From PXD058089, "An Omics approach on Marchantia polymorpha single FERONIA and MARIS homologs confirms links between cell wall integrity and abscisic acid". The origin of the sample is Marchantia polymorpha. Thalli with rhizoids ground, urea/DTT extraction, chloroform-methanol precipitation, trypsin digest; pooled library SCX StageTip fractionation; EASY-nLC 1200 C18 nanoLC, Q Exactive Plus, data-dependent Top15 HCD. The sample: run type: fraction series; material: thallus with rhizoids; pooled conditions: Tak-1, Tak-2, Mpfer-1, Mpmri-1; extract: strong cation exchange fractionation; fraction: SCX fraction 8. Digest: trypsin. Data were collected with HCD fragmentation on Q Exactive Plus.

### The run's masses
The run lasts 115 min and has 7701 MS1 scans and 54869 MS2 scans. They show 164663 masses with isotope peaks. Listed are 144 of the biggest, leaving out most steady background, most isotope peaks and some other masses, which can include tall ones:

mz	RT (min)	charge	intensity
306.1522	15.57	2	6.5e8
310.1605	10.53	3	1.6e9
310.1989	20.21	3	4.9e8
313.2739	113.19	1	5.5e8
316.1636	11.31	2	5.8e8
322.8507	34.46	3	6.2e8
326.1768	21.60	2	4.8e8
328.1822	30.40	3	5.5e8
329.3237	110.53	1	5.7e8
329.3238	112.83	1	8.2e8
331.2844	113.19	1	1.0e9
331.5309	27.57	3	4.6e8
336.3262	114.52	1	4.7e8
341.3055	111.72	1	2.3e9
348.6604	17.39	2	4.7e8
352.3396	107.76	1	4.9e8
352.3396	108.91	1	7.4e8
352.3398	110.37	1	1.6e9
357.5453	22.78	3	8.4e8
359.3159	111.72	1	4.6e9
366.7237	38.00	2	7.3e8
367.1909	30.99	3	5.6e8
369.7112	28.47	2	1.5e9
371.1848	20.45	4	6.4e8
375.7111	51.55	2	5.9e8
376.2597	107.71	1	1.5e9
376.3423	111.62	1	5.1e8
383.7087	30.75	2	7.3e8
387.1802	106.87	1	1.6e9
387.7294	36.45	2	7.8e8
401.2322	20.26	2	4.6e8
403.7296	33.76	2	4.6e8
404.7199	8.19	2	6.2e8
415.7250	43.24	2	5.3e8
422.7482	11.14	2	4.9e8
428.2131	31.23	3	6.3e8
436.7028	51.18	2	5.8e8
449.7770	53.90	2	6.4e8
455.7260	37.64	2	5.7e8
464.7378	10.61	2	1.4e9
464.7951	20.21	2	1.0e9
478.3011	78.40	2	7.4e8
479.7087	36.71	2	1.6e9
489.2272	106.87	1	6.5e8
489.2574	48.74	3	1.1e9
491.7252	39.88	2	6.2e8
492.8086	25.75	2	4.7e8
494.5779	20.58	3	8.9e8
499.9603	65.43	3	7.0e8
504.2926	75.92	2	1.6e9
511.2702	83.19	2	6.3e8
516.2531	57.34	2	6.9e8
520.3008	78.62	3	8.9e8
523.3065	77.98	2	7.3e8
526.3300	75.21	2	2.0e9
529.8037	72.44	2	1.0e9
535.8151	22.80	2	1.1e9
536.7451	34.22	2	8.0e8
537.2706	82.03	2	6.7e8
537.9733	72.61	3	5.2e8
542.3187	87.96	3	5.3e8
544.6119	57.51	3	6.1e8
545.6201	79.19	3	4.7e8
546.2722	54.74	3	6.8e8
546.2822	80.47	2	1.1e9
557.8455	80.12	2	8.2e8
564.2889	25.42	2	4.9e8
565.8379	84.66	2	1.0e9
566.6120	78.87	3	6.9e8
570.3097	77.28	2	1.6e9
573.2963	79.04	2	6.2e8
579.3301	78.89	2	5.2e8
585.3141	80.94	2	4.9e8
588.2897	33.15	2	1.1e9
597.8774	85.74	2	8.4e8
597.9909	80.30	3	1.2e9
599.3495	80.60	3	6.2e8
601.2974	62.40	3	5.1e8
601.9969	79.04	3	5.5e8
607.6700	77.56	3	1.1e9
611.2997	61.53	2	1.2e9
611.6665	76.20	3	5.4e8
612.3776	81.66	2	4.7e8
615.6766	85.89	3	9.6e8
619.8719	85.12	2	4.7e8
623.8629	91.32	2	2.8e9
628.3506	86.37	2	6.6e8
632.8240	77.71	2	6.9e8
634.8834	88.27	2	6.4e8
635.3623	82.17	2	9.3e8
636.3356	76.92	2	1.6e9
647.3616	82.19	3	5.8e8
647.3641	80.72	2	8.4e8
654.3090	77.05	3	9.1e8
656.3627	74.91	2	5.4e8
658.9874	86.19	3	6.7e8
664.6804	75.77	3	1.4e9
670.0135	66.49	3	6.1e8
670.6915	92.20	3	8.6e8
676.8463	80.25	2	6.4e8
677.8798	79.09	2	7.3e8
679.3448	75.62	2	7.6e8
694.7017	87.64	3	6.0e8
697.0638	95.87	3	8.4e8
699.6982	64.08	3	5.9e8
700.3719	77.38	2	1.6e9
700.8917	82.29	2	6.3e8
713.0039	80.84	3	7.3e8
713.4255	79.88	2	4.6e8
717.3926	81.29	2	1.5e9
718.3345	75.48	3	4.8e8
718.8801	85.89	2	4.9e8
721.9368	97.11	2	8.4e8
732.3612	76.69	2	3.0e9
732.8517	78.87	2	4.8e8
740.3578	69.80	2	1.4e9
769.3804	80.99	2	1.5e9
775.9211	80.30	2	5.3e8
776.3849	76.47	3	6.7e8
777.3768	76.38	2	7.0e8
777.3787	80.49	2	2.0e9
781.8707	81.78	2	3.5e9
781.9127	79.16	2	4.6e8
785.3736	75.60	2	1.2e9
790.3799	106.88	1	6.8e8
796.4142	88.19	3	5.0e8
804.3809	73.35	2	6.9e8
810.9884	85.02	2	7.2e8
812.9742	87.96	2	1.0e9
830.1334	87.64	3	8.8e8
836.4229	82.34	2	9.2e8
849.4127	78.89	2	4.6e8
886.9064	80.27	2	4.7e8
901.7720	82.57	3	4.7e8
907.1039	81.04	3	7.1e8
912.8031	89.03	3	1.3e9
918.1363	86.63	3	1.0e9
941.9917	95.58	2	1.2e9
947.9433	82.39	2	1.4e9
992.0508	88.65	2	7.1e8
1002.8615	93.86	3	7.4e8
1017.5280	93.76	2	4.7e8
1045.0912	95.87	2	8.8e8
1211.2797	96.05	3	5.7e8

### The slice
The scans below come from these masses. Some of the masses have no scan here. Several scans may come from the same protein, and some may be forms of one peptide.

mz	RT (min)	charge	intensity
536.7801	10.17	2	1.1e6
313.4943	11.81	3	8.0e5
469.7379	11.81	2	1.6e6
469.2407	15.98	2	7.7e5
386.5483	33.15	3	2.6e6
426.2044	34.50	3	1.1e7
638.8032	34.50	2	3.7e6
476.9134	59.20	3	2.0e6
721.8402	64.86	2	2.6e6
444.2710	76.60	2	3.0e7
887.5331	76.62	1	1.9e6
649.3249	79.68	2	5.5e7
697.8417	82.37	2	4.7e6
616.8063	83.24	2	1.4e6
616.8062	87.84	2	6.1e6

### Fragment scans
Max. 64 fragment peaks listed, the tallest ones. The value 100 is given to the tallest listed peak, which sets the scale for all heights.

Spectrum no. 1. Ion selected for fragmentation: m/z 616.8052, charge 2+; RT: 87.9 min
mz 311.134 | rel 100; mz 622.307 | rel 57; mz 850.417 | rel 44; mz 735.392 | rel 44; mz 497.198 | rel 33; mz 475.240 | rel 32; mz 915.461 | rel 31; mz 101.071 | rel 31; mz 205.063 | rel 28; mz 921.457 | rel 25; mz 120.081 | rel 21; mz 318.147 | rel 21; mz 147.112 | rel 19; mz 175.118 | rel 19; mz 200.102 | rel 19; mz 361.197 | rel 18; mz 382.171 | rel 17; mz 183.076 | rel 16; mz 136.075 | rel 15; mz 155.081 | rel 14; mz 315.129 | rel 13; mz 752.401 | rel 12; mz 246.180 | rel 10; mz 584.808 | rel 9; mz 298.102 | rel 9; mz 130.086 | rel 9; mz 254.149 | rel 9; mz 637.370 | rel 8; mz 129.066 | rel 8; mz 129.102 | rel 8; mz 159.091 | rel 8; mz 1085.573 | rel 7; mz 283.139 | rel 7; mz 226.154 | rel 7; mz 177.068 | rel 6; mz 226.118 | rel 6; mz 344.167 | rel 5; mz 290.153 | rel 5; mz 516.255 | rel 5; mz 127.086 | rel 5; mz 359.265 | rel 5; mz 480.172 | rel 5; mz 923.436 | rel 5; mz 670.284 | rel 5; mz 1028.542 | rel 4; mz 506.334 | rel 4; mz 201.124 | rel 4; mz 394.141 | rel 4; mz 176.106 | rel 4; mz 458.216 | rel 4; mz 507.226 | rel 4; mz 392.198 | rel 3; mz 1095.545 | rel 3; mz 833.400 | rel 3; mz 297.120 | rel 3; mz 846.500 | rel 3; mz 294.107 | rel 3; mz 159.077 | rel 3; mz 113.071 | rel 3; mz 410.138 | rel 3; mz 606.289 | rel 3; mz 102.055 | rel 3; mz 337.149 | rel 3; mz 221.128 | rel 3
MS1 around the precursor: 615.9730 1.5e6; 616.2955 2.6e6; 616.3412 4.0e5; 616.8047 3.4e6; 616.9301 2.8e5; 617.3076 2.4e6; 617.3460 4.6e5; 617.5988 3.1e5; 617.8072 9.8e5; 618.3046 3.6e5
Peak identities: 147.112 is y1, 246.180 is y2, 359.265 is y3, 506.334 is y4, 637.370 is y5, 752.401 is y6, 915.461 is y7, 1028.542 is y8, 1085.573 is y9, 205.063 is b2, 318.147 is b3, 129.102 is y1-H2O, 130.086 is y1-NH3, 254.149 is b3-CH4SO, 923.436 is b8-CH4SO, 177.068 is a2, 290.153 is a3, 584.808 is parent-CH4SO²⁺, 392.198 is int MFL, 394.141 is int DMF, 410.138 is int YDM, 507.226 is int DMFL, 120.081 is immonium F, 136.075 is immonium Y
Peptide call: M(ox)GLYDMFLVK - 99%
From: nicotinate-nucleotide diphosphorylase (carboxylating) (AXG93_3036s1260, A0A176W7N6)

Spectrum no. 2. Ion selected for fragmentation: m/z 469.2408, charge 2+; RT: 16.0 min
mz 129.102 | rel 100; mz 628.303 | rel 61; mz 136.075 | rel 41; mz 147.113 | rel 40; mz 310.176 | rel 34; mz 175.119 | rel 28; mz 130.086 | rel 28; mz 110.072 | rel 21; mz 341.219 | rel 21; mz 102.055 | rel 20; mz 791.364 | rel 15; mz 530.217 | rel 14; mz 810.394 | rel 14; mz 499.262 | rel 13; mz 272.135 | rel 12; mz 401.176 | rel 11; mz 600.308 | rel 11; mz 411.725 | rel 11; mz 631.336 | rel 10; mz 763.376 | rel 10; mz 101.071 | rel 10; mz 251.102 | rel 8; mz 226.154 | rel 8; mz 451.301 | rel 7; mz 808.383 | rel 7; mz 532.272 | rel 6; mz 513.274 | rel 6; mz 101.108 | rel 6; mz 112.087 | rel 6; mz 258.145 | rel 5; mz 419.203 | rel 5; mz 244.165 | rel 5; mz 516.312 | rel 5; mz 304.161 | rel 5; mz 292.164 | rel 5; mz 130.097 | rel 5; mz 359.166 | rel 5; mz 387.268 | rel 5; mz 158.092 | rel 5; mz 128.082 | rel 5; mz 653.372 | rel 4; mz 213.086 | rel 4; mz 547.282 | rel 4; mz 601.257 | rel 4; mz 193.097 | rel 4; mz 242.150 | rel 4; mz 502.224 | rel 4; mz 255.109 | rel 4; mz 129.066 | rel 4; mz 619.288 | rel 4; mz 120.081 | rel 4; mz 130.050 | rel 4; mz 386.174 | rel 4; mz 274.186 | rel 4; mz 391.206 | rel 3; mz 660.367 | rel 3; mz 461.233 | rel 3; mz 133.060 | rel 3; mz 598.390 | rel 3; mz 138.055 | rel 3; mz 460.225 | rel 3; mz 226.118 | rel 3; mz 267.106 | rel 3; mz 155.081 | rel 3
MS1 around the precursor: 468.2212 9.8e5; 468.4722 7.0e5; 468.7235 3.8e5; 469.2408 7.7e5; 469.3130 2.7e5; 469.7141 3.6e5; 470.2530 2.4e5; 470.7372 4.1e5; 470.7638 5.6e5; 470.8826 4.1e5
Peak identities: 147.113 is y1, 310.176 is y2, 411.725 is y6²⁺, 272.135 is b2, 386.174 is b3, 499.262 is b4, 628.303 is b5, 791.364 is b6, 129.102 is y1-H2O, 130.086 is y1-NH3, 292.164 is y2-H2O, 255.109 is b2-NH3, 600.308 is a5, 763.376 is a6, 513.274 is int RNLE, 101.108 is immonium K, 102.055 is immonium E, 112.087 is immonium R-NH3, 136.075 is immonium Y
Peptide call: DRNLEYK - 90%
From: ARID domain-containing protein (AXG93_1962s1690, A0A176WG42)

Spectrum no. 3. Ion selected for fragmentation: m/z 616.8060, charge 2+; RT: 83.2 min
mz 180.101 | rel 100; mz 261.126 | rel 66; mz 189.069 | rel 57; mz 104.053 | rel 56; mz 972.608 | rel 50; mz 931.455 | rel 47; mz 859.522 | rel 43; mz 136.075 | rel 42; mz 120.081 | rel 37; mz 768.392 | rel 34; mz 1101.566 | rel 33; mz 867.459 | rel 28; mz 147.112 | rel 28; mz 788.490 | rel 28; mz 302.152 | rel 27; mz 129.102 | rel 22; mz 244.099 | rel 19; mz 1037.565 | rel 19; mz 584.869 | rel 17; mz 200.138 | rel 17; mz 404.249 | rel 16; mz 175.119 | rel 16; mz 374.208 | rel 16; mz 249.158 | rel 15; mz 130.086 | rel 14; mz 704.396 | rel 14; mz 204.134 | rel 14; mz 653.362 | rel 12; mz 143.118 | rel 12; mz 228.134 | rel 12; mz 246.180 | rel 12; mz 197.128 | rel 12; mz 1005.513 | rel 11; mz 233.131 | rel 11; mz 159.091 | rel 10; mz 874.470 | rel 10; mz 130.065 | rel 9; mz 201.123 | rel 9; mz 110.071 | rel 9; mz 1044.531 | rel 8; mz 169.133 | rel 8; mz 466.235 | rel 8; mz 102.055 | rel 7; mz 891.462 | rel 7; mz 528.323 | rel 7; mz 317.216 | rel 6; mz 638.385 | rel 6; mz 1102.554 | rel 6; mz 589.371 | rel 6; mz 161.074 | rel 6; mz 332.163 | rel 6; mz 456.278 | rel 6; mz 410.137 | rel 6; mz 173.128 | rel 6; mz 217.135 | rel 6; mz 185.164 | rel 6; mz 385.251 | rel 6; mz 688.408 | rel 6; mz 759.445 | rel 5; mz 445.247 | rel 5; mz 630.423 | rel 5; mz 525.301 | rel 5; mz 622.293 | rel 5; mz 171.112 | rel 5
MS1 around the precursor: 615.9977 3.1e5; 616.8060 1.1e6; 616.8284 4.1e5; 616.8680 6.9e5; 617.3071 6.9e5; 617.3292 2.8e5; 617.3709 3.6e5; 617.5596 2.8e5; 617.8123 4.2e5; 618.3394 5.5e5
Peak identities: 147.112 is y1, 246.180 is y2, 653.362 is y5, 768.392 is y6, 931.455 is y7, 466.235 is y7²⁺, 1044.531 is y8, 1101.566 is y9, 189.069 is b2, 302.152 is b3, 129.102 is y1-H2O, 130.086 is y1-NH3, 589.371 is y5-CH4SO, 704.396 is y6-CH4SO, 867.459 is y7-CH4SO, 1037.565 is y9-CH4SO, 161.074 is a2, 410.137 is int DM(ox)F, 104.053 is immonium M, 120.081 is immonium F, 136.075 is immonium Y
Peptide call: MGLYDM(ox)FLVK - 99%
From: nicotinate-nucleotide diphosphorylase (carboxylating) (AXG93_3036s1260, A0A176W7N6)
Another precursor seems to contribute: IM(ox)IAGTLISIGK, charge 2, m/z 616.87; its peaks: 204.134 is y2, 261.126 is b2, 317.216 is y3, 374.208 is b3, 404.249 is y4, 445.247 is b4, 788.490 is y8, 859.522 is y9, 972.608 is y10

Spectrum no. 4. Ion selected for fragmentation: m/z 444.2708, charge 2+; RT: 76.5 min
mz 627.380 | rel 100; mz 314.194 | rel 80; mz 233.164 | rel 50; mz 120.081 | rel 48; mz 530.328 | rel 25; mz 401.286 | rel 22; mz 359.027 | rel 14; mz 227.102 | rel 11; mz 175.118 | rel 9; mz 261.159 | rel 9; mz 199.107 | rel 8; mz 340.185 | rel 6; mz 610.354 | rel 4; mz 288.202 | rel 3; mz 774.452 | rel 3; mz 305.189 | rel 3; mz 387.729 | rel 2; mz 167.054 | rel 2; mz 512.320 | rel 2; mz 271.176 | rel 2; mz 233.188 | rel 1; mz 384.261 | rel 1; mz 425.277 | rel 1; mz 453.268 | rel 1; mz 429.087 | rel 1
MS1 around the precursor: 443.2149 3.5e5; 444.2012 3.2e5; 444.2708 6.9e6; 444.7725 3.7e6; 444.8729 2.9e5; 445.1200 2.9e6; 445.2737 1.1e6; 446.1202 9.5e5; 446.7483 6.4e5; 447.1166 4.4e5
Peak identities: 175.118 is y1, 288.202 is y2, 401.286 is y3, 530.328 is y4, 627.380 is y5, 314.194 is y5²⁺, 774.452 is y6, 387.729 is y6²⁺, 261.159 is b2, 271.176 is y2-NH3, 384.261 is y3-NH3, 512.320 is y4-H2O, 610.354 is y5-NH3, 305.189 is y5-H2O²⁺, 233.164 is a2, 199.107 is int PE-CO, 227.102 is int PE, 340.185 is int PEI, 453.268 is int PEII, 120.081 is immonium F
Peptide call: LFPEIIR - 99%
From: W2 domain-containing protein (Mp_1g04800, A0AAF6ALK0)

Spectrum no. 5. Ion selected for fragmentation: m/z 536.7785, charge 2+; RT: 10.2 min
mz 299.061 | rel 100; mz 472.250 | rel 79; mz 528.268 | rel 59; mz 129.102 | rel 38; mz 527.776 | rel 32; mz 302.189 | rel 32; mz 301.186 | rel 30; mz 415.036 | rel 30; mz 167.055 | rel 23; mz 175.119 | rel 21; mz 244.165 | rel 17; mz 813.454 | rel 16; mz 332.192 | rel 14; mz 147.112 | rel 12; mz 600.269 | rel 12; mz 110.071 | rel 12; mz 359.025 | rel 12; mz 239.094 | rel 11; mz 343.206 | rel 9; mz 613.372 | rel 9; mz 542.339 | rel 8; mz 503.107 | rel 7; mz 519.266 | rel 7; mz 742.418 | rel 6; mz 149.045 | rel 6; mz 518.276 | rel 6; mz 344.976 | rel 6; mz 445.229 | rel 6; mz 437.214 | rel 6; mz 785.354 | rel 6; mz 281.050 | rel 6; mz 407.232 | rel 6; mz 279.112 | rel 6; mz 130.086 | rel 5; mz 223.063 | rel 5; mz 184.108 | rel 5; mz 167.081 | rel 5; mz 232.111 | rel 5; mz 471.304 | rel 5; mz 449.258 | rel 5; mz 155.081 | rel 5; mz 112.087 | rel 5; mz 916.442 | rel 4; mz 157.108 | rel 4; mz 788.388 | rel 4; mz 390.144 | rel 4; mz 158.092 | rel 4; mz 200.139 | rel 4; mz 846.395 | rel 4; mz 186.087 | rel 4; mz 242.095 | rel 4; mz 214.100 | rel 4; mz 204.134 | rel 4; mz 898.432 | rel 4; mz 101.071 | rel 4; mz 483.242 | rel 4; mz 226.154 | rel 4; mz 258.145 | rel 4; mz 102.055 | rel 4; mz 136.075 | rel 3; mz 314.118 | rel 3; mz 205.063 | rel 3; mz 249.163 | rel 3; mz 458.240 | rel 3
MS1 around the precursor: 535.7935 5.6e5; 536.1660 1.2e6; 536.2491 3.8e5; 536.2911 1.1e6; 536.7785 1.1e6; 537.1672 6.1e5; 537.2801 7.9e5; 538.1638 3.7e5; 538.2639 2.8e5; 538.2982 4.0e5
Peak identities: 175.119 is y1, 343.206 is y3, 471.304 is y4, 542.339 is y5, 613.372 is y6, 742.418 is y7, 813.454 is y8, 407.232 is y8²⁺, 898.432 is b9, 157.108 is y1-H2O, 158.092 is y1-NH3, 242.095 is b2-H2O, 314.118 is b3-NH3, 101.071 is a1, 232.111 is a2, 527.776 is parent-H2O²⁺, 528.268 is parent-NH3²⁺, 102.055 is immonium E, 112.087 is immonium R-NH3
Peptide call: QMAEAAKPAR - 90%
From: nicotinate-nucleotide diphosphorylase (carboxylating) (AXG93_3036s1260, A0A176W7N6)

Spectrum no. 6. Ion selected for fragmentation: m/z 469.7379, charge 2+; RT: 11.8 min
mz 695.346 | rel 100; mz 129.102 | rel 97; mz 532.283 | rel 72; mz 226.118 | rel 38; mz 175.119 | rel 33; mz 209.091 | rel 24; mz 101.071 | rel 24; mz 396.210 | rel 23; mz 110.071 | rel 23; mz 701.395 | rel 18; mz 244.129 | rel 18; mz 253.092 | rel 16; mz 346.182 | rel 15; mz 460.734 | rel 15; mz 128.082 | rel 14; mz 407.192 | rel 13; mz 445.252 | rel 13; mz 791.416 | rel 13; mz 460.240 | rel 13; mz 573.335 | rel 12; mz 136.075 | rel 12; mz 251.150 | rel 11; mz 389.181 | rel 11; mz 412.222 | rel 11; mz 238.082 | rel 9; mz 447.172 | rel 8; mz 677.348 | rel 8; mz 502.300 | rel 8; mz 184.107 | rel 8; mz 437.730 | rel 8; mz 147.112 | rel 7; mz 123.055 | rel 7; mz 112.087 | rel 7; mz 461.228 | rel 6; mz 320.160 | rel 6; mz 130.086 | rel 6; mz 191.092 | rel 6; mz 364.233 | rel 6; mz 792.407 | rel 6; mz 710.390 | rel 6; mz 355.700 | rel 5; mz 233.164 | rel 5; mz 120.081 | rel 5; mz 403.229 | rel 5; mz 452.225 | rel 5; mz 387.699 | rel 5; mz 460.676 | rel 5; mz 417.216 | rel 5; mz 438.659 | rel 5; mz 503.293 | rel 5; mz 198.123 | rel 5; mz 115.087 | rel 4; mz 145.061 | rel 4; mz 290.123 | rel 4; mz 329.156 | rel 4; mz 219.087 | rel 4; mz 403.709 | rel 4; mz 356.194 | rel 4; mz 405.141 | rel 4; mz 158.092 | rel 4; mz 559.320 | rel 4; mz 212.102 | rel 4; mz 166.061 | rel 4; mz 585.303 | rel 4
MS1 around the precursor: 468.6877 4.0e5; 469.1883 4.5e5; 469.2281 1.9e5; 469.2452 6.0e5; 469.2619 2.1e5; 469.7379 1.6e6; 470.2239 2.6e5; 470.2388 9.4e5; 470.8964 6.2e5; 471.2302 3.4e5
Peak identities: 175.119 is y1, 346.182 is y3, 445.252 is y4, 532.283 is y5, 695.346 is y6, 412.222 is y7²⁺, 244.129 is b2, 407.192 is b3, 158.092 is y1-NH3, 329.156 is y3-NH3, 403.709 is y7-NH3²⁺, 226.118 is b2-H2O, 389.181 is b3-H2O, 460.734 is parent-H2O²⁺, 461.228 is parent-NH3²⁺, 112.087 is immonium R-NH3, 136.075 is immonium Y
Peptide call: DKYSVGNR - 99%
From: Trafficking protein particle complex subunit (AXG93_684s1210, A0A176W8W5)

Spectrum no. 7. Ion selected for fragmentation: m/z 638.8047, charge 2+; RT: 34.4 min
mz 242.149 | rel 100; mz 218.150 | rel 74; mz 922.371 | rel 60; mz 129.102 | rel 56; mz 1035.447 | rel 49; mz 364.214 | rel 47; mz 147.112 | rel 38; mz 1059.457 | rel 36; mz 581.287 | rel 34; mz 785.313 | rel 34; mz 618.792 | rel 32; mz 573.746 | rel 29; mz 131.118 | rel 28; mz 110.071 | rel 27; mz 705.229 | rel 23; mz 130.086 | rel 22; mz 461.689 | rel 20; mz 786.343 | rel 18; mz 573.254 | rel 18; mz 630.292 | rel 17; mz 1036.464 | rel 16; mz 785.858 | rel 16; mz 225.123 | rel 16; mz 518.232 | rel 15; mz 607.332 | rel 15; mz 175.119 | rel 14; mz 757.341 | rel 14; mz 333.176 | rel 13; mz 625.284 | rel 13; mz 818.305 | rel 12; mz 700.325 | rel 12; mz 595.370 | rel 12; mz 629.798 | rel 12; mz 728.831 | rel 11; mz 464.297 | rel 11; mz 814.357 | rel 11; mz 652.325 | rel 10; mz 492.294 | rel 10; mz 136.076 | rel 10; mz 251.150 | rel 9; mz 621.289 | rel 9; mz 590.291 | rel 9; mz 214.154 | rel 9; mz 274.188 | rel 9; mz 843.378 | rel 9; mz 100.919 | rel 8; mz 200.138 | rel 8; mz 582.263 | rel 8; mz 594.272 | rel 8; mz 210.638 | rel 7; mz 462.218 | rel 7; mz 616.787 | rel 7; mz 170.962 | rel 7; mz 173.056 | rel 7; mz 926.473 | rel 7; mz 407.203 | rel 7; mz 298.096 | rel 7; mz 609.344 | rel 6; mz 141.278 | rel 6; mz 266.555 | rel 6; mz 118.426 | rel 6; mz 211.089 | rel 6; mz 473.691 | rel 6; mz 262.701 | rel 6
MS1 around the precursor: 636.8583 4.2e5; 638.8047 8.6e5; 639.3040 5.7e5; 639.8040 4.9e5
Peak identities: 147.112 is y1, 218.150 is y2, 333.176 is y3, 462.218 is y4, 625.284 is y5, 785.313 is y6, 922.371 is y7, 461.689 is y7²⁺, 1035.447 is y8, 518.232 is y8²⁺, 582.263 is y9²⁺, 242.149 is b2, 492.294 is b4, 652.325 is b5, 1059.457 is b8, 129.102 is y1-H2O, 130.086 is y1-NH3, 200.138 is y2-H2O, 573.254 is y9-H2O²⁺, 573.746 is y9-NH3²⁺, 225.123 is b2-NH3, 214.154 is a2, 464.297 is a4, 629.798 is parent-H2O²⁺, 630.292 is parent-NH3²⁺, 251.150 is int IH, 298.096 is int HC(cam), 110.071 is immonium H, 136.076 is immonium Y
Peptide call: IQIHC(cam)YEDAK - 99%
From: W2 domain-containing protein (Mp_1g04800, A0AAF6ALK0)

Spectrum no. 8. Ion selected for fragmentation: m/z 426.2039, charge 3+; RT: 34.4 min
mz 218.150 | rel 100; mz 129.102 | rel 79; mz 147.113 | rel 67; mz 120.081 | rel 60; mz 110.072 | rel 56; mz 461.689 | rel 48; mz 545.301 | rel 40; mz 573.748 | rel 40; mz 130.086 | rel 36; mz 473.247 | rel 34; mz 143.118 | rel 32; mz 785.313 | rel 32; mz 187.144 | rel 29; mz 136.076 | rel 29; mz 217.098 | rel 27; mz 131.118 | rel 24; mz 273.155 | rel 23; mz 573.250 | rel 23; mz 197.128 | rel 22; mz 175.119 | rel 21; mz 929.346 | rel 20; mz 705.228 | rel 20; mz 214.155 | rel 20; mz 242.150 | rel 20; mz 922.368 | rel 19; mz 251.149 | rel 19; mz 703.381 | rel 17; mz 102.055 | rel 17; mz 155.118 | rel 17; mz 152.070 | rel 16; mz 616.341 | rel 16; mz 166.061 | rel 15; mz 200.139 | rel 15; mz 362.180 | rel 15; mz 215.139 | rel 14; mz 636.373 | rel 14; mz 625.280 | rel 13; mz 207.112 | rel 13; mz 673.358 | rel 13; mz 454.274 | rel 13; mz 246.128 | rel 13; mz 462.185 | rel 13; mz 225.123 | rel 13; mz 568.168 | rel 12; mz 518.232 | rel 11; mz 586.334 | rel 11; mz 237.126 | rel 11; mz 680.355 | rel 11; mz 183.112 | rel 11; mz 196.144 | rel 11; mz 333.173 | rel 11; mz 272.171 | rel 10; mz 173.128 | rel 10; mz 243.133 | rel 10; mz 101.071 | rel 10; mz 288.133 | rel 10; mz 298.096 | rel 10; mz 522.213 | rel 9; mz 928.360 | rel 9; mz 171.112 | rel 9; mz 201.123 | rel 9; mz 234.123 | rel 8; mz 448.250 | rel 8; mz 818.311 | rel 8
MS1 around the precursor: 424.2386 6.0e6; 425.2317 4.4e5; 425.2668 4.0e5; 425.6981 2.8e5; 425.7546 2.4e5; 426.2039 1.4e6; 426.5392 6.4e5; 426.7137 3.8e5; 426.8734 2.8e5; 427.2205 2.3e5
The same neutral mass as scan 7, at another charge and at about the same time. The peaks in common include that scan's y1, y2, y3, y5, y6, y7, y7²⁺ and y8²⁺.
Peak identities: 147.113 is y1, 218.150 is y2, 333.173 is y3, 625.280 is y5, 785.313 is y6, 922.368 is y7, 461.689 is y7²⁺, 518.232 is y8²⁺, 242.150 is b2, 129.102 is y1-H2O, 130.086 is y1-NH3, 200.139 is y2-H2O, 201.123 is y2-NH3, 573.250 is y9-H2O²⁺, 573.748 is y9-NH3²⁺, 225.123 is b2-NH3, 214.155 is a2, 568.168 is int C(cam)YED, 101.071 is immonium Q, 102.055 is immonium E, 110.072 is immonium H, 136.076 is immonium Y
Peptide call: IQIHC(cam)YEDAK - 99%
From: W2 domain-containing protein (Mp_1g04800, A0AAF6ALK0)

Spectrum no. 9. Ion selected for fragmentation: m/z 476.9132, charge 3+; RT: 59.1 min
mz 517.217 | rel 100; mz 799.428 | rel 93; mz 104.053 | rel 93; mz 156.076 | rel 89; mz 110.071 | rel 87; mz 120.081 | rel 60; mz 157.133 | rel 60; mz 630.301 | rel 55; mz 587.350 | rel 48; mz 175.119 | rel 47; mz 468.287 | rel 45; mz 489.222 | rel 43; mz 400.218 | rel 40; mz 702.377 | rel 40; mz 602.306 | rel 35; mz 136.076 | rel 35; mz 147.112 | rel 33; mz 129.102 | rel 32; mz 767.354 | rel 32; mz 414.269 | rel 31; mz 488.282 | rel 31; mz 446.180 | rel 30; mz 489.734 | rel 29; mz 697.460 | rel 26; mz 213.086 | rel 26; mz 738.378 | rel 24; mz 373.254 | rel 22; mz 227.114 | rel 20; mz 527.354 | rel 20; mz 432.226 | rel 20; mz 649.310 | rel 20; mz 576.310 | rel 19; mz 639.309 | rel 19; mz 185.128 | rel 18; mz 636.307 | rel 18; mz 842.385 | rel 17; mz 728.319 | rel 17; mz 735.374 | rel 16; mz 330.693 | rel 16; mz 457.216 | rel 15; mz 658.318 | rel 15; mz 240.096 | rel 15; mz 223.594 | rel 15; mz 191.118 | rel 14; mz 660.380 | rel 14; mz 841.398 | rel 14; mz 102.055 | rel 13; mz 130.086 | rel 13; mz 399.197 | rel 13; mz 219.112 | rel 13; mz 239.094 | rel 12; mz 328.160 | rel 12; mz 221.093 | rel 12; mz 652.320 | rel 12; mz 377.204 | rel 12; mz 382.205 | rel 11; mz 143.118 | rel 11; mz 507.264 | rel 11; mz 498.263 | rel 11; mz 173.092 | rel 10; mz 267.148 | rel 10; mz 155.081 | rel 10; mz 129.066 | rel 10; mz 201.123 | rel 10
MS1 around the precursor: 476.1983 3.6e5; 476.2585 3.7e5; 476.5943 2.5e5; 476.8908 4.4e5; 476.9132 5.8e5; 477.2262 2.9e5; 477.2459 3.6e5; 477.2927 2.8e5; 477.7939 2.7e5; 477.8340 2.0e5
Peak identities: 175.119 is y1, 373.254 is y3, 488.282 is y4, 587.350 is y5, 702.377 is y6, 799.428 is y7, 400.218 is y7²⁺, 446.180 is b3, 223.594 is b3²⁺, 517.217 is b4, 630.301 is b5, 842.385 is b7, 489.222 is a4, 602.306 is a5, 102.055 is immonium E
Peptide call: REC(cam)ALPDVDVVR - 99%
From: W2 domain-containing protein (Mp_1g04800, A0AAF6ALK0)

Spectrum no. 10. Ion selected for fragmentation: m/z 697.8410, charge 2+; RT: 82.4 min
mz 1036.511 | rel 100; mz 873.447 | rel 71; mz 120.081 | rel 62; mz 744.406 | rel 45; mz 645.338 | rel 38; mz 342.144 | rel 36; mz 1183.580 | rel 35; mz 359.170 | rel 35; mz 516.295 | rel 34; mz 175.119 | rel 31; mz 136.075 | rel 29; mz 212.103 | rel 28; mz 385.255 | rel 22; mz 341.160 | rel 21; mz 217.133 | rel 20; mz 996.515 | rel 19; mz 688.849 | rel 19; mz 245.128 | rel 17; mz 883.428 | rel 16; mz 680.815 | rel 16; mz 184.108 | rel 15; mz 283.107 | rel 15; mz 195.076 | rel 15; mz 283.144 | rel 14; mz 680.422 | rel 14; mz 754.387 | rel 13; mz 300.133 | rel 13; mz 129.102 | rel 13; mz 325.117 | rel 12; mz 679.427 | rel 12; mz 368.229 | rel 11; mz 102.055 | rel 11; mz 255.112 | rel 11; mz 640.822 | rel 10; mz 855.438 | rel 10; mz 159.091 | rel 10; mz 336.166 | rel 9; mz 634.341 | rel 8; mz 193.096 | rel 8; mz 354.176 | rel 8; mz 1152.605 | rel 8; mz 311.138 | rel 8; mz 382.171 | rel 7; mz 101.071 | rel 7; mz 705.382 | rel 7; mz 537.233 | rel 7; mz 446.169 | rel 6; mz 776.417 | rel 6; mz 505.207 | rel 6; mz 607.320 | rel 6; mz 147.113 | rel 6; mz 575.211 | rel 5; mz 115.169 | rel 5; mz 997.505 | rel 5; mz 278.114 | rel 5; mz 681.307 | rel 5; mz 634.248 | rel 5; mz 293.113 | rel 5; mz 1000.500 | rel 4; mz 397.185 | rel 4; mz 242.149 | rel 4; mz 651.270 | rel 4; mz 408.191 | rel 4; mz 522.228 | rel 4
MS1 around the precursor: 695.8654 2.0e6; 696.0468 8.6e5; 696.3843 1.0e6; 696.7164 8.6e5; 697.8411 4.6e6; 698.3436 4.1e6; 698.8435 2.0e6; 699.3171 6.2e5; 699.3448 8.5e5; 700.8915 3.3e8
Peak identities: 175.119 is y1, 385.255 is y3, 516.295 is y4, 645.338 is y5, 744.406 is y6, 873.447 is y7, 1036.511 is y8, 1183.580 is y9, 640.822 is y10²⁺, 212.103 is b2, 359.170 is b3, 522.228 is b4, 651.270 is b5, 368.229 is y3-NH3, 855.438 is y7-H2O, 195.076 is b2-NH3, 341.160 is b3-H2O, 342.144 is b3-NH3, 505.207 is b4-NH3, 634.248 is b5-NH3, 184.108 is a2, 217.133 is int PF-CO, 245.128 is int PF, 283.144 is int FY-CO, 293.113 is int YE, 311.138 is int FY, 408.191 is int PFY, 537.233 is int PFYE, 102.055 is immonium E, 120.081 is immonium F, 136.075 is immonium Y
Peptide call: NPFYEVEMPIR - 99%
From: Trafficking protein particle complex subunit (AXG93_684s1210, A0A176W8W5)

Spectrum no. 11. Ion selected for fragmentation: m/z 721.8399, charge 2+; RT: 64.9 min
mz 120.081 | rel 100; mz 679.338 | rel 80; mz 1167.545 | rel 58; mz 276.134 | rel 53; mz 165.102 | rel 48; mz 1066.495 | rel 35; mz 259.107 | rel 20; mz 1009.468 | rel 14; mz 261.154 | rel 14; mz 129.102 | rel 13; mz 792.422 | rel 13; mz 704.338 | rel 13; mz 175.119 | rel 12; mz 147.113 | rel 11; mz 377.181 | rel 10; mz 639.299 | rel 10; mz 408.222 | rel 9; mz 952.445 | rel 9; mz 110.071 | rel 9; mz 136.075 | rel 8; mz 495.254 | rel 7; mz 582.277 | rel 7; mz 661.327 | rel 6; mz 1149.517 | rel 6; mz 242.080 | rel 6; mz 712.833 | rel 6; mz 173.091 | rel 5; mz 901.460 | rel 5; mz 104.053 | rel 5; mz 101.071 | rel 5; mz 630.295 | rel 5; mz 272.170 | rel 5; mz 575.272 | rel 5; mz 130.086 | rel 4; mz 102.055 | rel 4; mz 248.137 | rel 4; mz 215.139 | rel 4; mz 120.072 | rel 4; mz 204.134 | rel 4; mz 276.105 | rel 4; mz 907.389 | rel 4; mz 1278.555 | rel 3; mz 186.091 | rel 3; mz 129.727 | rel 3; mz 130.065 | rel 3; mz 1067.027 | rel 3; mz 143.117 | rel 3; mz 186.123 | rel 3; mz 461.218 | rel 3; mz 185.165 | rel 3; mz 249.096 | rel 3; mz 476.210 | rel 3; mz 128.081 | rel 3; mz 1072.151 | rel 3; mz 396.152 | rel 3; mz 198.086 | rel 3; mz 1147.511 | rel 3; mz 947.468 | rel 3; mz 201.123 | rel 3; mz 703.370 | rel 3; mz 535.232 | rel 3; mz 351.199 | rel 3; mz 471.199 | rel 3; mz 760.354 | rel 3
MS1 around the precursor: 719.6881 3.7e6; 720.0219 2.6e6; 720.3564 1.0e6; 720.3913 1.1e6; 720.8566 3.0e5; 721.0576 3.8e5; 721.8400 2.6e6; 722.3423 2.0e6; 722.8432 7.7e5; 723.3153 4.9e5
Peak identities: 147.113 is y1, 204.134 is y2, 261.154 is y3, 408.222 is y4, 495.254 is y5, 679.338 is y7, 792.422 is y8, 952.445 is y9, 1009.468 is y10, 1066.495 is y11, 1167.545 is y12, 276.134 is b2, 377.181 is b3, 129.102 is y1-H2O, 130.086 is y1-NH3, 186.123 is y2-H2O, 661.327 is y7-H2O, 575.272 is y12-H2O²⁺, 639.299 is y13-H2O²⁺, 259.107 is b2-NH3, 1278.555 is b13-H2O, 248.137 is a2, 712.833 is parent-H2O²⁺, 476.210 is int PSSFG, 101.071 is immonium Q, 120.081 is immonium F
Peptide call: FQTGGC(cam)LPSSFGGK - 99%
From: ARID domain-containing protein (AXG93_1962s1690, A0A176WG42)

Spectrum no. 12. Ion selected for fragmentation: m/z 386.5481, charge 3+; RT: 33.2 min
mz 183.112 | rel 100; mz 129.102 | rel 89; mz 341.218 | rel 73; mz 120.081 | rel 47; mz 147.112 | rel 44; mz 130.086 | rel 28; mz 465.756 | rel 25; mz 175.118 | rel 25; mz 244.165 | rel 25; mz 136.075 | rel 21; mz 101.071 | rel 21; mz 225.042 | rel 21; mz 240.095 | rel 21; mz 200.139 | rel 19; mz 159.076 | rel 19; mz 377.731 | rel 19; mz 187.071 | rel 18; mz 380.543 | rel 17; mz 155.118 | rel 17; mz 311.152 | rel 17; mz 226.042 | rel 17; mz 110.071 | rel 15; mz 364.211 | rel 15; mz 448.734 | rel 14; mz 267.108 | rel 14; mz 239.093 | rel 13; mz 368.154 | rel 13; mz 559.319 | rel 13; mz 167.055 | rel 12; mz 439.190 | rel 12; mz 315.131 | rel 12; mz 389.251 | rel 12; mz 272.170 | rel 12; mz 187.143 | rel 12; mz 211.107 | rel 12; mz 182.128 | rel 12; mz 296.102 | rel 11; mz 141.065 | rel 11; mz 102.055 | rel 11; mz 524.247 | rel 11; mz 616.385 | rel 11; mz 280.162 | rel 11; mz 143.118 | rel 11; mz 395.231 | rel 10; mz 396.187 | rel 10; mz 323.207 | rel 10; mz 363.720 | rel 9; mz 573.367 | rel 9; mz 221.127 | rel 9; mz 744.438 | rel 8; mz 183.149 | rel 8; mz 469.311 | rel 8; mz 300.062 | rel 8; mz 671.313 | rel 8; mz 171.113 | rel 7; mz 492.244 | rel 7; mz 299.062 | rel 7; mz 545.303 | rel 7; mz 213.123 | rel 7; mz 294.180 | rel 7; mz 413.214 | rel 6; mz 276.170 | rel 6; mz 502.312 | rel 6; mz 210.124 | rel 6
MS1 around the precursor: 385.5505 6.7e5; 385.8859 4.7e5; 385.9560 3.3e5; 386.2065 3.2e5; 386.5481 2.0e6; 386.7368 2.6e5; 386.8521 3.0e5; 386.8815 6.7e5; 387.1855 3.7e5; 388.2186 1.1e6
Peak identities: 147.112 is y1, 244.165 is y2, 341.218 is y3, 171.113 is y3²⁺, 469.311 is y4, 616.385 is y5, 744.438 is y6, 465.756 is y8²⁺, 129.102 is y1-H2O, 130.086 is y1-NH3, 323.207 is y3-H2O, 364.211 is y6-NH3²⁺, 210.124 is b2-H2O, 211.107 is b2-NH3, 396.187 is b4-H2O, 524.247 is b5-H2O, 671.313 is b6-H2O, 448.734 is b8-H2O²⁺, 101.071 is a1, 200.139 is a2, 380.543 is parent-H2O³⁺, 315.131 is int GEQ, 102.055 is immonium E, 120.081 is immonium F
Peptide call: QVGEQFKPPK - 99%
From: ARID domain-containing protein (AXG93_1962s1690, A0A176WG42)

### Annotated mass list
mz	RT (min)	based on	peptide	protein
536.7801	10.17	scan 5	QMAEAAKPAR	nicotinate-nucleotide diphosphorylase (carboxylating) (A0A176W7N6)
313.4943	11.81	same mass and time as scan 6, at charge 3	DKYSVGNR	Trafficking protein particle complex subunit (A0A176W8W5)
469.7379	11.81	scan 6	DKYSVGNR	Trafficking protein particle complex subunit (A0A176W8W5)
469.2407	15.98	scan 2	DRNLEYK	ARID domain-containing protein (A0A176WG42)
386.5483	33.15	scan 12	QVGEQFKPPK	ARID domain-containing protein (A0A176WG42)
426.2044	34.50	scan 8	IQIHC(cam)YEDAK	W2 domain-containing protein (A0AAF6ALK0)
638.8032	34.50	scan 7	IQIHC(cam)YEDAK	W2 domain-containing protein (A0AAF6ALK0)
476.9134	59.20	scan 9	REC(cam)ALPDVDVVR	W2 domain-containing protein (A0AAF6ALK0)
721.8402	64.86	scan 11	FQTGGC(cam)LPSSFGGK	ARID domain-containing protein (A0A176WG42)
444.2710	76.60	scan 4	LFPEIIR	W2 domain-containing protein (A0AAF6ALK0)
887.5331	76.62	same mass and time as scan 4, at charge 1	LFPEIIR	W2 domain-containing protein (A0AAF6ALK0)
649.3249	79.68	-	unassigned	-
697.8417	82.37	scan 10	NPFYEVEMPIR	Trafficking protein particle complex subunit (A0A176W8W5)
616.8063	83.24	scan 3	MGLYDM(ox)FLVK	nicotinate-nucleotide diphosphorylase (carboxylating) (A0A176W7N6)
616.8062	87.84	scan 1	M(ox)GLYDMFLVK	nicotinate-nucleotide diphosphorylase (carboxylating) (A0A176W7N6)

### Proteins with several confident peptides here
- Scans 1, 3 and 5: 2 peptides of nicotinate-nucleotide diphosphorylase (carboxylating) (AXG93_3036s1260, A0A176W7N6). These scans cover residues 330-339 and 368-377 of its 514 residues.
- Scans 2, 11 and 12: 3 peptides of ARID domain-containing protein (AXG93_1962s1690, A0A176WG42). These scans cover residues 215-221, 256-265 and 288-301 of its 849 residues.
- Scans 4, 7, 8 and 9: 3 peptides of W2 domain-containing protein (Mp_1g04800, A0AAF6ALK0). These scans cover residues 282-293, 345-354 and 358-364 of its 411 residues.
- Scans 6 and 10: 2 peptides of Trafficking protein particle complex subunit (AXG93_684s1210, A0A176W8W5). These scans cover residues 182-192 and 207-214 of its 214 residues.